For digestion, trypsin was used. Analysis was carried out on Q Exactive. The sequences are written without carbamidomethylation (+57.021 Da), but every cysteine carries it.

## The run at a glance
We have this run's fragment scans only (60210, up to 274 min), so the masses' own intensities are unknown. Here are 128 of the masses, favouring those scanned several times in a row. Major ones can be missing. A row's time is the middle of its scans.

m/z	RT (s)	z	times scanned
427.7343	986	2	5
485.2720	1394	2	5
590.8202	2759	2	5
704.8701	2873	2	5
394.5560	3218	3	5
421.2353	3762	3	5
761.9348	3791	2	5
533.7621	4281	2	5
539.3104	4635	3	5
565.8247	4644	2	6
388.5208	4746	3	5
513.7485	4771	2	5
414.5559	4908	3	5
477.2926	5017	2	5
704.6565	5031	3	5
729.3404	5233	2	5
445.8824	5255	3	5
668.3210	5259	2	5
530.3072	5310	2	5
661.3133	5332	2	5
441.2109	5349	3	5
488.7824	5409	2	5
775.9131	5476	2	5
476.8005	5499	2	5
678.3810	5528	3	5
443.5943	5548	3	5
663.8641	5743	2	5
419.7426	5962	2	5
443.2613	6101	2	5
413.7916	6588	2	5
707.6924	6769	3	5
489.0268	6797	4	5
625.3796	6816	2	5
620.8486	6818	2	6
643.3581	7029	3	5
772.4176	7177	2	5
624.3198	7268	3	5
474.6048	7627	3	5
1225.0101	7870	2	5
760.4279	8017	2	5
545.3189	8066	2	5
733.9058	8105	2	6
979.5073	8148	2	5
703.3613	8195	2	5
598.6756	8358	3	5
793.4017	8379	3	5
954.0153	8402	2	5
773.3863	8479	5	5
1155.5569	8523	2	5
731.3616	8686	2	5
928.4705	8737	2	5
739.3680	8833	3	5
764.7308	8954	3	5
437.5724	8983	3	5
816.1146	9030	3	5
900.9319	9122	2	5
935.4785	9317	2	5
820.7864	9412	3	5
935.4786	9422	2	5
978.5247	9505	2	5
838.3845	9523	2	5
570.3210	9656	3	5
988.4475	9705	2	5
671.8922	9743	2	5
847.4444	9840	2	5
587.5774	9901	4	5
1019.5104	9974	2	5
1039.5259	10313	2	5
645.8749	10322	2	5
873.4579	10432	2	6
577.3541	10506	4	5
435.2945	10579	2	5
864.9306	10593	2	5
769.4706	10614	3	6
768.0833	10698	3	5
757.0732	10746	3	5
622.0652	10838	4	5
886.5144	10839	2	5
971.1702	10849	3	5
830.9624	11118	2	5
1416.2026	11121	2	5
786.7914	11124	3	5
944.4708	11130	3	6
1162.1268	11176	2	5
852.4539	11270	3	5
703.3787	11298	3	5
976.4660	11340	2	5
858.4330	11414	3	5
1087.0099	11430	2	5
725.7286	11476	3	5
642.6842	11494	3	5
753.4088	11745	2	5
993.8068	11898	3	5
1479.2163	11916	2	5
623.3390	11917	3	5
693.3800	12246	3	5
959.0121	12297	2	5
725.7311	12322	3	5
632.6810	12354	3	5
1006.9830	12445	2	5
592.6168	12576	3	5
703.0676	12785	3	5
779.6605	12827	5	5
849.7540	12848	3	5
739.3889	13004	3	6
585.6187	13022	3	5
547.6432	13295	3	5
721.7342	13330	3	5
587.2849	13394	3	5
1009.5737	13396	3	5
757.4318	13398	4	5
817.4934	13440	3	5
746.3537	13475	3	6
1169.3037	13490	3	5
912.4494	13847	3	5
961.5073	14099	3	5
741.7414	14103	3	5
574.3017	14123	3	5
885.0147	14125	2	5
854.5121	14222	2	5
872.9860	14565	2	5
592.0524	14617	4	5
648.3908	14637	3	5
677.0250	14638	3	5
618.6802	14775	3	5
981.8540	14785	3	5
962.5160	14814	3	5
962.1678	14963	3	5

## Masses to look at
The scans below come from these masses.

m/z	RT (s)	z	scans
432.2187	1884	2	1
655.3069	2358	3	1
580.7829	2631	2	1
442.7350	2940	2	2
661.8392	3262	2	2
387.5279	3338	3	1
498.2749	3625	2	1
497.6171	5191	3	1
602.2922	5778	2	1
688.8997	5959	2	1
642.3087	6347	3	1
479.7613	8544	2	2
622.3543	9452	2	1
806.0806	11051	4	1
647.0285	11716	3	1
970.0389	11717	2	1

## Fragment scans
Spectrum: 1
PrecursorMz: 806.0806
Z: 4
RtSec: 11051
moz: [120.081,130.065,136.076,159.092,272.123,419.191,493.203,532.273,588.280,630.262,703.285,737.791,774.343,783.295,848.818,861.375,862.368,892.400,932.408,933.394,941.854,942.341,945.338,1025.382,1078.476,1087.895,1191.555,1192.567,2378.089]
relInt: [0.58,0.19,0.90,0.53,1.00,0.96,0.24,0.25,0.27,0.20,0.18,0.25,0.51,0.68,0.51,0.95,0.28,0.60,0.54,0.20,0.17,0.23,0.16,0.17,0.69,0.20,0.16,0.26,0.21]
Annotated peaks: 588.280 [y4], 774.343 [y6 +GE], 861.375 [y7 +S], 932.408 [y8 +A], 703.285 [b12++], 783.295 [b13++ +C], 848.818 [b14++ +M], 941.854 [b15++ +W], 1087.895 [b17++ +YE], 136.076 [imm Y], 159.092 [imm W]
Assignment: DGDQHNNLHDMQCMWYELASGESYYR as its M+2 isotope (0.90)

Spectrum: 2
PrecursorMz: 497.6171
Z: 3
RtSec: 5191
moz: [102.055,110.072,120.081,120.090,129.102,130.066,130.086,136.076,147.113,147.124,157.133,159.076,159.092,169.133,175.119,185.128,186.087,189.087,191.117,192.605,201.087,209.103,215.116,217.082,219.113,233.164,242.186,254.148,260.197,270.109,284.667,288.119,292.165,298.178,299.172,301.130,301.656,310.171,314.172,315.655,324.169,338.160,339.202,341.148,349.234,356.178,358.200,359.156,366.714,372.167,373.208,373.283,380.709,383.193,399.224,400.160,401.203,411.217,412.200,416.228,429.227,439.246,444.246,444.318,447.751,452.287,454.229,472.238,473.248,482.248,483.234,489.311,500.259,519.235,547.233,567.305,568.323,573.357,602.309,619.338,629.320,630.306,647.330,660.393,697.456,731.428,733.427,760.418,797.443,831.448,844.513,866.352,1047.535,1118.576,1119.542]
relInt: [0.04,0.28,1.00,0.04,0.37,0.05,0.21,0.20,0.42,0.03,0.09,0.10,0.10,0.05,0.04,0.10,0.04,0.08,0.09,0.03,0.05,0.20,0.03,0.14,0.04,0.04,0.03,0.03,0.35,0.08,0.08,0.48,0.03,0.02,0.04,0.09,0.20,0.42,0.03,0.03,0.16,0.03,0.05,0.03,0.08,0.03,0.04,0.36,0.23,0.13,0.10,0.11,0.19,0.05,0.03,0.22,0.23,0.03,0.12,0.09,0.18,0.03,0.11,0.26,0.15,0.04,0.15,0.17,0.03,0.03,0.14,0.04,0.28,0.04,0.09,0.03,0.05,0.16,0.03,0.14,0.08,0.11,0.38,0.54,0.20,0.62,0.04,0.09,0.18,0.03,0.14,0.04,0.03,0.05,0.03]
Annotated peaks: 147.113 [y1 +K], 260.197 [y2 +I], 373.283 [y3 +I], 444.318 [y4 +A], 573.357 [y5 +E], 660.393 [y6 +S], 731.428 [y7 +A], 844.513 [y8 +L], 292.165 [b2 +KY], 429.227 [b3 +H], 215.116 [b3++], 500.259 [b4 +A], 647.330 [b5 +F], 324.169 [b5++], 760.418 [b6 +L], 380.709 [b6++], 831.448 [b7 +A], 416.228 [b7++], 1047.535 [b9 +SE], 1118.576 [b10 +A], 129.102 [y1-H2O], 130.086 [y1-NH3], 242.186 [y2-H2O], 411.217 [b3-H2O], 412.200 [b3-NH3], 482.248 [b4-H2O], 483.234 [b4-NH3], 629.320 [b5-H2O], 630.306 [b5-NH3], 315.655 [b5-NH3++], 619.338 [a5], 157.133 [internal LA-CO], 159.076 [internal AS], 185.128 [internal LA], 189.087 [internal SE-CO], 191.117 [internal AF-CO], 201.087 [internal EA], 209.103 [internal HA], 217.082 [internal SE], 219.113 [internal AF], 270.109 [internal ASE-H2O], 288.119 [internal ASE], 301.130 [internal YH], 314.172 [internal EAI], 359.156 [internal ASEA], 372.167 [internal YHA], 401.203 [internal LASE], 519.235 [internal YHAF], 102.055 [imm E], 110.072 [imm H], 120.081 [imm F], 136.076 [imm Y]
Assignment: KYHAFLASEAIIK (0.99)

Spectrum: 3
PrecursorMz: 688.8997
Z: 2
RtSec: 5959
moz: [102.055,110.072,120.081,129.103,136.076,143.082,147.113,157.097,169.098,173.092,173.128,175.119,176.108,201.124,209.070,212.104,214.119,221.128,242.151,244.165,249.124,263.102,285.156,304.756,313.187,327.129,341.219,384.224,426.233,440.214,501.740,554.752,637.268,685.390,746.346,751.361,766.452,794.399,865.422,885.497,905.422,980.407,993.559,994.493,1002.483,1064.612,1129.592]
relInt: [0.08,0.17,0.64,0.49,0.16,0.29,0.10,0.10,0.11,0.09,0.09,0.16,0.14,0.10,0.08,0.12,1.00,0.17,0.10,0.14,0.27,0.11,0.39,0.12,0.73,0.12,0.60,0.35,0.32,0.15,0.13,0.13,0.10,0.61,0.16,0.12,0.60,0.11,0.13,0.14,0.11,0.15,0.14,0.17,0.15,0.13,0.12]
Annotated peaks: 147.113 [y1 +K], 244.165 [y2 +P], 341.219 [y3 +P], 766.452 [y7], 1064.612 [y10 +ANL], 214.119 [b2 +[+43.0058]-GL], 313.187 [b3 +V], 384.224 [b4 +A], 129.103 [y1-H2O], 285.156 [internal VAN], 426.233 [internal PAEK], 102.055 [imm E]
Assignment: [+43.0058]-GLVANLPAEKPPK (0.85)

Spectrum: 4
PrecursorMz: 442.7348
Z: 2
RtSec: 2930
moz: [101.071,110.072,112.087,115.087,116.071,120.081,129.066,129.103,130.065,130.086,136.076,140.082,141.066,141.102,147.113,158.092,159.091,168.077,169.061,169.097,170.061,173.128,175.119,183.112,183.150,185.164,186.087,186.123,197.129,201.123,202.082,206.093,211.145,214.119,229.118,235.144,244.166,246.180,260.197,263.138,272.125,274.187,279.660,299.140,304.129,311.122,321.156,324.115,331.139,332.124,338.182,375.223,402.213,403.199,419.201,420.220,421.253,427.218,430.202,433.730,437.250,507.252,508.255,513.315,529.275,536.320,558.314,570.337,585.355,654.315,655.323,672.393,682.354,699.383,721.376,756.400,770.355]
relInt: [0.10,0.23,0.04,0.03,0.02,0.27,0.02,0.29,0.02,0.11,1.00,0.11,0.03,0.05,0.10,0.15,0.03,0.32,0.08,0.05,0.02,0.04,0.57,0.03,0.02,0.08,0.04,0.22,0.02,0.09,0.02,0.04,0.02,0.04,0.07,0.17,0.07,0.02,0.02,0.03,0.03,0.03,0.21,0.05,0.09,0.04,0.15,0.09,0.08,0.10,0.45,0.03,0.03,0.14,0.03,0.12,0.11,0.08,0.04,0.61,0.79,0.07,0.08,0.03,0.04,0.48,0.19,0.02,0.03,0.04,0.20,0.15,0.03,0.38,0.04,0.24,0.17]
Annotated peaks: 175.119 [y1 +R], 338.182 [y2 +Y], 437.250 [y3 +V], 536.320 [y4 +V], 699.383 [y5 +Y], 756.400 [y6 +G], 186.087 [b2 +QG], 420.220 [y3-NH3], 682.354 [y5-NH3], 168.077 [b2-H2O], 169.061 [b2-NH3], 331.139 [b3-H2O], 332.124 [b3-NH3], 529.275 [b5-H2O], 101.071 [a1], 158.092 [a2], 321.156 [a3], 433.730 [prec-H2O++], 235.144 [internal YV-CO], 263.138 [internal YV], 112.087 [imm R-NH3], 136.076 [imm Y]
Assignment: QGYVVYR (0.99)

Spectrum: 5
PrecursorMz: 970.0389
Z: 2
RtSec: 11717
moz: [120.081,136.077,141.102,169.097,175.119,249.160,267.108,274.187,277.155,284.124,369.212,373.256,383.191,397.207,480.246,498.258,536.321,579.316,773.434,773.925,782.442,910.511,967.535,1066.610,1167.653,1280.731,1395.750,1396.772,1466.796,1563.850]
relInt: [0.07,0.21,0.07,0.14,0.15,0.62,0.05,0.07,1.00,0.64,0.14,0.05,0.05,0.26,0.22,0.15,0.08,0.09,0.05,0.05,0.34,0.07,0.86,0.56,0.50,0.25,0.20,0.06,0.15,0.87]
Annotated peaks: 175.119 [y1 +R], 274.187 [y2 +V], 373.256 [y3 +V], 536.321 [y4 +Y], 782.442 [y6 +FV], 910.511 [y7 +Q], 967.535 [y8 +G], 1066.610 [y9 +V], 1167.653 [y10 +T], 1280.731 [y11 +L], 1395.750 [y12 +D], 1466.796 [y13 +A], 1563.850 [y14 +P], 277.155 [b2 +YL], 773.434 [y14-H2O++], 773.925 [y14-NH3++], 249.160 [a2], 141.102 [internal PA-CO], 169.097 [internal PA], 284.124 [internal PAD], 383.191 [internal VPAD], 397.207 [internal PADL], 498.258 [internal PADLT], 120.081 [imm F], 136.077 [imm Y]
Assignment: YLVPADLTVGQFVYVVR (0.99)

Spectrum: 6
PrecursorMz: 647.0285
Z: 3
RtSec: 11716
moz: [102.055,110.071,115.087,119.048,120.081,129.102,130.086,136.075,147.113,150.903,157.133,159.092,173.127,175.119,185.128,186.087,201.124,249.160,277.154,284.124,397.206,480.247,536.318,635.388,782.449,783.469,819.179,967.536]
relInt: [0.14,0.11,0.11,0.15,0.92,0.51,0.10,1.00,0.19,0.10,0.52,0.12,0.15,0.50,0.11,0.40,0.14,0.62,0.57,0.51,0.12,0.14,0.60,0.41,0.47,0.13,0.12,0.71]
Same neutral mass as scan 5, in a different charge state and at about the same time. The peaks in common include scan 5's b2, y1, y4, y6 and y8.
Annotated peaks: 175.119 [y1 +R], 536.318 [y4 +YVV], 635.388 [y5 +V], 782.449 [y6 +F], 967.536 [y8 +GQ], 277.154 [b2 +YL], 249.160 [a2], 173.127 [internal TV-CO], 186.087 [internal GQ], 201.124 [internal TV], 284.124 [internal PAD], 397.206 [internal PADL], 120.081 [imm F], 136.075 [imm Y]
Assignment: YLVPADLTVGQFVYVVR (0.90)

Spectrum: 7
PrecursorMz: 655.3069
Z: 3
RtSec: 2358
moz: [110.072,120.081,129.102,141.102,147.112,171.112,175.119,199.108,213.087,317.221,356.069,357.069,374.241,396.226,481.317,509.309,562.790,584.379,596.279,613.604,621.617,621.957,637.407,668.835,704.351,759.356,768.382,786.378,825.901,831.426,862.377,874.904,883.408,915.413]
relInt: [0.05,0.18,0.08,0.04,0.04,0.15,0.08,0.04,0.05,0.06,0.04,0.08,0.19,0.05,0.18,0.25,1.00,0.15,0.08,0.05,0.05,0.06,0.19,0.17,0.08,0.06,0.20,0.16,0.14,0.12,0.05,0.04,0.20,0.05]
Annotated peaks: 175.119 [y1 +R], 831.426 [y7], 562.790 [y9++ +HR], 668.835 [y11++ +PD], 704.351 [y12++ +A], 768.382 [y14++ +GA], 825.901 [y15++ +D], 883.408 [y16++ +D], 199.108 [b2 +TP], 874.904 [y16-NH3++], 171.112 [a2], 213.087 [internal PD], 110.072 [imm H]
Assignment: TPDDGAAPDHRPTNACIR (0.90)

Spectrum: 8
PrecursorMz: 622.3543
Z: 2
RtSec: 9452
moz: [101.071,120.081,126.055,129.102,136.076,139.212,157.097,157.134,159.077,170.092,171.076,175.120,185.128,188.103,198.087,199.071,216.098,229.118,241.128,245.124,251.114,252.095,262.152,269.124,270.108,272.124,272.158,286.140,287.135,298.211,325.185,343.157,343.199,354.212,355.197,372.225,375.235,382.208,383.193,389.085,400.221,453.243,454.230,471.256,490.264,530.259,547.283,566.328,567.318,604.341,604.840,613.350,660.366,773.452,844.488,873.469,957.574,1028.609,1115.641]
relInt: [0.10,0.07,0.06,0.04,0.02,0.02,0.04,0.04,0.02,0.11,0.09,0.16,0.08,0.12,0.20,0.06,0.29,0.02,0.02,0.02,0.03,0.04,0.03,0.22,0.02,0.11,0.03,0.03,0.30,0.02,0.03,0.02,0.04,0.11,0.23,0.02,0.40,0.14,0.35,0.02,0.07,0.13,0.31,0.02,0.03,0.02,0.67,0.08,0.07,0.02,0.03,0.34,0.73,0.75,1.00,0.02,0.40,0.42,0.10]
Annotated peaks: 175.120 [y1 +R], 262.152 [y2 +S], 375.235 [y3 +L], 490.264 [y4 +D], 547.283 [y5 +G], 660.366 [y6 +L], 773.452 [y7 +L], 844.488 [y8 +A], 957.574 [y9 +L], 1028.609 [y10 +A], 1115.641 [y11 +S], 216.098 [b2 +QS], 287.135 [b3 +A], 400.221 [b4 +L], 471.256 [b5 +A], 245.124 [y2-NH3], 530.259 [y5-NH3], 198.087 [b2-H2O], 199.071 [b2-NH3], 269.124 [b3-H2O], 270.108 [b3-NH3], 382.208 [b4-H2O], 383.193 [b4-NH3], 453.243 [b5-H2O], 454.230 [b5-NH3], 566.328 [b6-H2O], 567.318 [b6-NH3], 101.071 [a1], 188.103 [a2], 372.225 [a4], 613.350 [prec-H2O++], 157.134 [internal AL-CO], 159.077 [internal SA], 185.128 [internal AL], 229.118 [internal DL], 272.158 [internal SAL], 286.140 [internal LGD], 298.211 [internal LAL], 343.199 [internal SALA]
Assignment: QSALALLGDLSR (0.99)

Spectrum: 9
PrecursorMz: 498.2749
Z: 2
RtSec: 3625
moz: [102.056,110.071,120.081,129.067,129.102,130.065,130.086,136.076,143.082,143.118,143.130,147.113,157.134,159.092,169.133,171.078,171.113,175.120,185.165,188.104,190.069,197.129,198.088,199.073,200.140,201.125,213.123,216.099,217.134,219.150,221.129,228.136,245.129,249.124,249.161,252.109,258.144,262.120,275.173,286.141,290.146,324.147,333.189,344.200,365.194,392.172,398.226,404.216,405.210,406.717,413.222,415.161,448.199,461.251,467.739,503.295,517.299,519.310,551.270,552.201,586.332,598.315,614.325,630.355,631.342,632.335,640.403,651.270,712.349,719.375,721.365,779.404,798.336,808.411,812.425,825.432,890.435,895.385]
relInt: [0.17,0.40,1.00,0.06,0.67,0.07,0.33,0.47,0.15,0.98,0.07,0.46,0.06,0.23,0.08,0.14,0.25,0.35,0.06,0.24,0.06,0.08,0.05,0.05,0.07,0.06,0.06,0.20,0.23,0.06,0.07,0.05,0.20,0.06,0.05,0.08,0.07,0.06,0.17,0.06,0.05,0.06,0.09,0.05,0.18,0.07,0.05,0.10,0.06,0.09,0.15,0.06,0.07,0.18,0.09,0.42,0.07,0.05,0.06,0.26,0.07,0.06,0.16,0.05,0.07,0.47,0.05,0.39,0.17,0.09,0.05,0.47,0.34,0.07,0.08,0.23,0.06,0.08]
Annotated peaks: 147.113 [y1 +K], 275.173 [y2 +Q], 461.251 [y3 +W], 598.315 [y4 +H], 712.349 [y5 +N], 825.432 [y6 +L], 413.222 [y6++], 171.113 [b2 +GL], 721.365 [b6], 129.102 [y1-H2O], 130.086 [y1-NH3], 258.144 [y2-NH3], 808.411 [y6-NH3], 143.118 [a2], 365.194 [internal LNH], 551.270 [internal LNHW], 110.071 [imm H], 159.092 [imm W]
Assignment: GLLNHWQK (0.99)
Likely interfering peptide: VPFVCGCR/2 at m/z 497.73, with 175.120 [y1], 197.129 [b2], 344.200 [b3], 392.172 [y3], 552.201 [y4], 651.270 [y5], 798.336 [y6]

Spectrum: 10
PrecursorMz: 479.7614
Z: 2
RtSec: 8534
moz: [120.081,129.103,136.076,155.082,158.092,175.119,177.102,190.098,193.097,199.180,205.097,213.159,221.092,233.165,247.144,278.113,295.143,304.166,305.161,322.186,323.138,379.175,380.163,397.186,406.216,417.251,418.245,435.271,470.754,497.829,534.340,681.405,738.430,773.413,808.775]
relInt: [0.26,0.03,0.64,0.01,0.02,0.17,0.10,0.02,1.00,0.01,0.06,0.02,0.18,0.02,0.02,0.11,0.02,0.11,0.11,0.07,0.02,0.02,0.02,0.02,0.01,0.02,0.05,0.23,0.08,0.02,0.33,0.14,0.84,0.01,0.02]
Annotated peaks: 175.119 [y1 +R], 322.186 [y2 +F], 435.271 [y3 +L], 534.340 [y4 +V], 681.405 [y5 +F], 738.430 [y6 +G], 221.092 [b2 +GY], 278.113 [b3 +G], 158.092 [y1-NH3], 305.161 [y2-NH3], 418.245 [y3-NH3], 193.097 [a2], 470.754 [prec-H2O++], 177.102 [internal GF-CO], 205.097 [internal GF], 213.159 [internal VL], 247.144 [internal FV], 304.166 [internal GFV], 417.251 [internal GFVL], 120.081 [imm F], 136.076 [imm Y]
Assignment: GYGFVLFR (0.99)

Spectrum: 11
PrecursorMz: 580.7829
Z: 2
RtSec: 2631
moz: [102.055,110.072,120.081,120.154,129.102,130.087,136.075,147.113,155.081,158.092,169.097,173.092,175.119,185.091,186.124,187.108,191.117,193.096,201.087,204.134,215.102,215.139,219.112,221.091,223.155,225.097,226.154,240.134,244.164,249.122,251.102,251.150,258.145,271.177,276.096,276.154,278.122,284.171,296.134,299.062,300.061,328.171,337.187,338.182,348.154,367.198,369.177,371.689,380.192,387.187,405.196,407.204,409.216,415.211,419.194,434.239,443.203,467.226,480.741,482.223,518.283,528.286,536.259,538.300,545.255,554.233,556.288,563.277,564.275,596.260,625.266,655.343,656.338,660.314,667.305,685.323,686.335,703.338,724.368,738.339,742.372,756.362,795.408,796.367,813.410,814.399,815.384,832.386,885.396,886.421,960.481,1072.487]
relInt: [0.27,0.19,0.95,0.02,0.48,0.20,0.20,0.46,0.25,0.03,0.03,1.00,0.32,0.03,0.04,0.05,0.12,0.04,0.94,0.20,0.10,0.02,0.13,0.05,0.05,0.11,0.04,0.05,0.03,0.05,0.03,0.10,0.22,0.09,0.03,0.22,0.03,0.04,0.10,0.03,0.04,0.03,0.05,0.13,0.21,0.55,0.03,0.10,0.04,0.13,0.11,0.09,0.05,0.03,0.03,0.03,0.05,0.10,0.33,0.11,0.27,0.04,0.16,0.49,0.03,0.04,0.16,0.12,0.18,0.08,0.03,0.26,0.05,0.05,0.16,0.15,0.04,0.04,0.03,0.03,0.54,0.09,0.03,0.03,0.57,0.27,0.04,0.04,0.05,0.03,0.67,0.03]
Annotated peaks: 147.113 [y1 +K], 276.154 [y2 +E], 405.196 [y3 +E], 518.283 [y4 +L], 655.343 [y5 +H], 328.171 [y5++], 742.372 [y6 +S], 371.689 [y6++], 813.410 [y7 +A], 407.204 [y7++], 960.481 [y8 +F], 480.741 [y8++], 545.255 [y9++ +E], 201.087 [b2 +AE], 348.154 [b3 +F], 419.194 [b4 +A], 756.362 [b7 +SHL], 885.396 [b8 +E], 443.203 [b8++], 129.102 [y1-H2O], 130.087 [y1-NH3], 258.145 [y2-H2O], 387.187 [y3-H2O], 724.368 [y6-H2O], 795.408 [y7-H2O], 1072.487 [y9-NH3], 536.259 [y9-H2O++], 625.266 [b6-H2O], 173.092 [a2], 191.117 [internal FA-CO], 219.112 [internal FA], 223.155 [internal HL-CO], 225.097 [internal SH], 251.150 [internal HL], 278.122 [internal ASH-H2O], 296.134 [internal ASH], 338.182 [internal SHL], 380.192 [internal HLE], 409.216 [internal ASHL], 467.226 [internal SHLE], 102.055 [imm E], 110.072 [imm H], 120.081 [imm F]
Assignment: AEFASHLEEK (0.99)

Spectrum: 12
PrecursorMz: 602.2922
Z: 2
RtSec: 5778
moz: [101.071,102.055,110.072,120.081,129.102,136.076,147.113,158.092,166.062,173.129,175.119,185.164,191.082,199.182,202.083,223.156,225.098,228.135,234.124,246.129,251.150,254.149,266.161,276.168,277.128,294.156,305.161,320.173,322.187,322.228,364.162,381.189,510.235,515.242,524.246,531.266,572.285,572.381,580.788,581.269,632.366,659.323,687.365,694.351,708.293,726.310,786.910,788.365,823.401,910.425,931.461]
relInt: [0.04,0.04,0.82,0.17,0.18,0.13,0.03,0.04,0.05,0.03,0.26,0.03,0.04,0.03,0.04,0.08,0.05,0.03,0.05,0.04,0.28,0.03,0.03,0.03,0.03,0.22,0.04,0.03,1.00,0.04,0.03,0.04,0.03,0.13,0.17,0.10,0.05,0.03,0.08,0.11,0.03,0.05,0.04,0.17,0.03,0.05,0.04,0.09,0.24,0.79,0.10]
Annotated peaks: 175.119 [y1 +R], 322.187 [y2 +F], 581.269 [y5 +SGD], 694.351 [y6 +L], 823.401 [y7 +E], 910.425 [y8 +S], 524.246 [y9++ +H], 294.156 [b2 +[+43.0058]-LH], 381.189 [b3 +S], 510.235 [b4 +E], 515.242 [b9++], 158.092 [y1-NH3], 305.161 [y2-NH3], 129.102 [a1], 266.161 [a2], 225.098 [internal HS], 102.055 [imm E], 110.072 [imm H], 120.081 [imm F]
Assignment: [+43.0058]-LHSELSGDFR (0.90)

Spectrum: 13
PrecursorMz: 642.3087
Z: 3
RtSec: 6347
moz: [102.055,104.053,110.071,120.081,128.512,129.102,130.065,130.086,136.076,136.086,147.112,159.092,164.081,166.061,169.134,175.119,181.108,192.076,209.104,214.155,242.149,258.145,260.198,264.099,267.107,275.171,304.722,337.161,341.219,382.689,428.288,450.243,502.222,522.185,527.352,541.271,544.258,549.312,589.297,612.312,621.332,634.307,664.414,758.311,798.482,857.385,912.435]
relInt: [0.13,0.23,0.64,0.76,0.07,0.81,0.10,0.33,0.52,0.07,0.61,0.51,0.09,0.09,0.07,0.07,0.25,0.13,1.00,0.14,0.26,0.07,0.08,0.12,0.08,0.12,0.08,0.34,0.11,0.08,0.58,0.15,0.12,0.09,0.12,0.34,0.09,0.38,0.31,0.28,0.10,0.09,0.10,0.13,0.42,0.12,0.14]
Annotated peaks: 147.112 [y1 +K], 275.171 [y2 +Q], 541.271 [y4 +HE], 612.312 [y5 +A], 912.435 [y7 +NW], 209.104 [b2 +AH], 337.161 [b3 +Q], 450.243 [b4 +L], 549.312 [b5 +V], 129.102 [y1-H2O], 130.086 [y1-NH3], 258.145 [y2-NH3], 181.108 [a2], 214.155 [internal QL-CO], 242.149 [internal QL], 267.107 [internal HE], 341.219 [internal QLV], 102.055 [imm E], 104.053 [imm M], 110.071 [imm H], 120.081 [imm F], 159.092 [imm W]
Assignment: AHQLVMEGFNWAHEQK (0.99)

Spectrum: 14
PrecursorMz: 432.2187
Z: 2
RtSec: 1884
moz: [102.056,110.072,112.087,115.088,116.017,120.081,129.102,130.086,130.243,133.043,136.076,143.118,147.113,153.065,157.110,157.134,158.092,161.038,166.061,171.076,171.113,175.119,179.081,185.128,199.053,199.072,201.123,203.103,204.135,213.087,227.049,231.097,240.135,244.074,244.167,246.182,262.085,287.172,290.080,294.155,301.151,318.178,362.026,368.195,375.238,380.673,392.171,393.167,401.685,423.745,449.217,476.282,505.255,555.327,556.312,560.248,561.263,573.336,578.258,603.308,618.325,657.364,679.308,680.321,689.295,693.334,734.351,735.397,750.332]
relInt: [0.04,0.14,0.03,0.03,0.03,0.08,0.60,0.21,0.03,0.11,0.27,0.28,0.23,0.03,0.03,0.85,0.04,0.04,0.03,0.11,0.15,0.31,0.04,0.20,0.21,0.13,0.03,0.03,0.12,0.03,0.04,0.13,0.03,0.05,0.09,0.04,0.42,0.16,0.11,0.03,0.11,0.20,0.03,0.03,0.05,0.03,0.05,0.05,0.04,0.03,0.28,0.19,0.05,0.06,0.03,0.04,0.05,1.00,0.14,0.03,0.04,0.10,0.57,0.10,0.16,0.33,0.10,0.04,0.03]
Annotated peaks: 147.113 [y1 +K], 204.135 [y2 +G], 318.178 [y3 +N], 449.217 [y4 +M], 578.258 [y5 +E], 679.308 [y6 +T], 185.128 [b2 +AL], 129.102 [y1-H2O], 130.086 [y1-NH3], 301.151 [y3-NH3], 560.248 [y5-H2O], 157.134 [a2], 102.056 [imm E]
Assignment: ALTEMNGK (0.98)

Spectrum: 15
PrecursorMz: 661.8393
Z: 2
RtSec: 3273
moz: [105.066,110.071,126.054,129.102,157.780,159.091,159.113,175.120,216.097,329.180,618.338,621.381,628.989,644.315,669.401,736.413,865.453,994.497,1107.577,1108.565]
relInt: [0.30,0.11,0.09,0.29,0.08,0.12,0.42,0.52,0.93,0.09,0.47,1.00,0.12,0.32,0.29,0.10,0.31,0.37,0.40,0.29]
Annotated peaks: 175.120 [y1 +R], 621.381 [y5], 736.413 [y6 +D], 865.453 [y7 +E], 994.497 [y8 +E], 1107.577 [y9 +L], 216.097 [b2 +SQ], 329.180 [b3 +L], 110.071 [imm H]
Assignment: SQLEEDPIVHR (0.99)

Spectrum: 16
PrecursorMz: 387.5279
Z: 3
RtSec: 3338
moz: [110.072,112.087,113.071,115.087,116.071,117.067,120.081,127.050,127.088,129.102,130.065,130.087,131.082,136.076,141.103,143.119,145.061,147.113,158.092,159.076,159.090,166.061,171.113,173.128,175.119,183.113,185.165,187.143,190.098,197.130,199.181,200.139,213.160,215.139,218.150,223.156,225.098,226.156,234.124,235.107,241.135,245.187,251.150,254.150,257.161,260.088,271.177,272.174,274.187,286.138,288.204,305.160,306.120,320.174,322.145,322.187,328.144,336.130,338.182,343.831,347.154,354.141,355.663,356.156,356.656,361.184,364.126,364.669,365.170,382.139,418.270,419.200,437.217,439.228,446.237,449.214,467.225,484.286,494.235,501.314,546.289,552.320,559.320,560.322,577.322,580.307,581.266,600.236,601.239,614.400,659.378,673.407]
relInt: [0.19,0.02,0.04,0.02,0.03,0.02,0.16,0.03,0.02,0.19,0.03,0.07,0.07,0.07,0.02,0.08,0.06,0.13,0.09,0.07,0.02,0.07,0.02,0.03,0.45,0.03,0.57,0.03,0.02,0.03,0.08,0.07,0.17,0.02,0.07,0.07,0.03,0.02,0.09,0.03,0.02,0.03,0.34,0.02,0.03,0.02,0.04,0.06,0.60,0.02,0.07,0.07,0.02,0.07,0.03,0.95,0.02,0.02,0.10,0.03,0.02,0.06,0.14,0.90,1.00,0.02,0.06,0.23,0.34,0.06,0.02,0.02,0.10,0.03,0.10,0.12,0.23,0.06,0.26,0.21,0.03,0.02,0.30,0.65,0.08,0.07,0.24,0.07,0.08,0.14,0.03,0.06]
Compared with scan 12, the neutral mass is about 43.01 Da lighter. Shared peaks include scan 12's y1, y2 and y5. Moved by the same mass: scan 12's b2 to 251.150, b3 to 338.182, b4 to 467.225.
Annotated peaks: 175.119 [y1 +R], 322.187 [y2 +F], 437.217 [y3 +D], 494.235 [y4 +G], 581.266 [y5 +S], 251.150 [b2 +LH], 338.182 [b3 +S], 467.225 [b4 +E], 580.307 [b5 +L], 158.092 [y1-NH3], 305.160 [y2-NH3], 419.200 [y3-H2O], 320.174 [b3-H2O], 449.214 [b4-H2O], 223.156 [a2], 439.228 [a4], 260.088 [internal SGD], 336.130 [internal HSE-H2O], 354.141 [internal HSE], 110.072 [imm H], 112.087 [imm R-NH3], 120.081 [imm F]
Assignment: LHSELSGDFR (0.99)

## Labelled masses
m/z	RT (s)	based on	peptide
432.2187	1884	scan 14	ALTEMNGK
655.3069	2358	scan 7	TPDDGAAPDHRPTNACIR
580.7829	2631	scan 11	AEFASHLEEK
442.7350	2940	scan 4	QGYVVYR
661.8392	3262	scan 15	SQLEEDPIVHR
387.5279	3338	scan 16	LHSELSGDFR
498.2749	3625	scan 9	GLLNHWQK
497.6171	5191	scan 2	KYHAFLASEAIIK
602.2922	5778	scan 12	[+43.0058]-LHSELSGDFR
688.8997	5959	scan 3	[+43.0058]-GLVANLPAEKPPK
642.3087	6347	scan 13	AHQLVMEGFNWAHEQK
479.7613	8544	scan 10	GYGFVLFR
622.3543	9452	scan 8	QSALALLGDLSR
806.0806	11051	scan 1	DGDQHNNLHDMQCMWYELASGESYYR as its M+2 isotope
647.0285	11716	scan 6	YLVPADLTVGQFVYVVR
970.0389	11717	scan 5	YLVPADLTVGQFVYVVR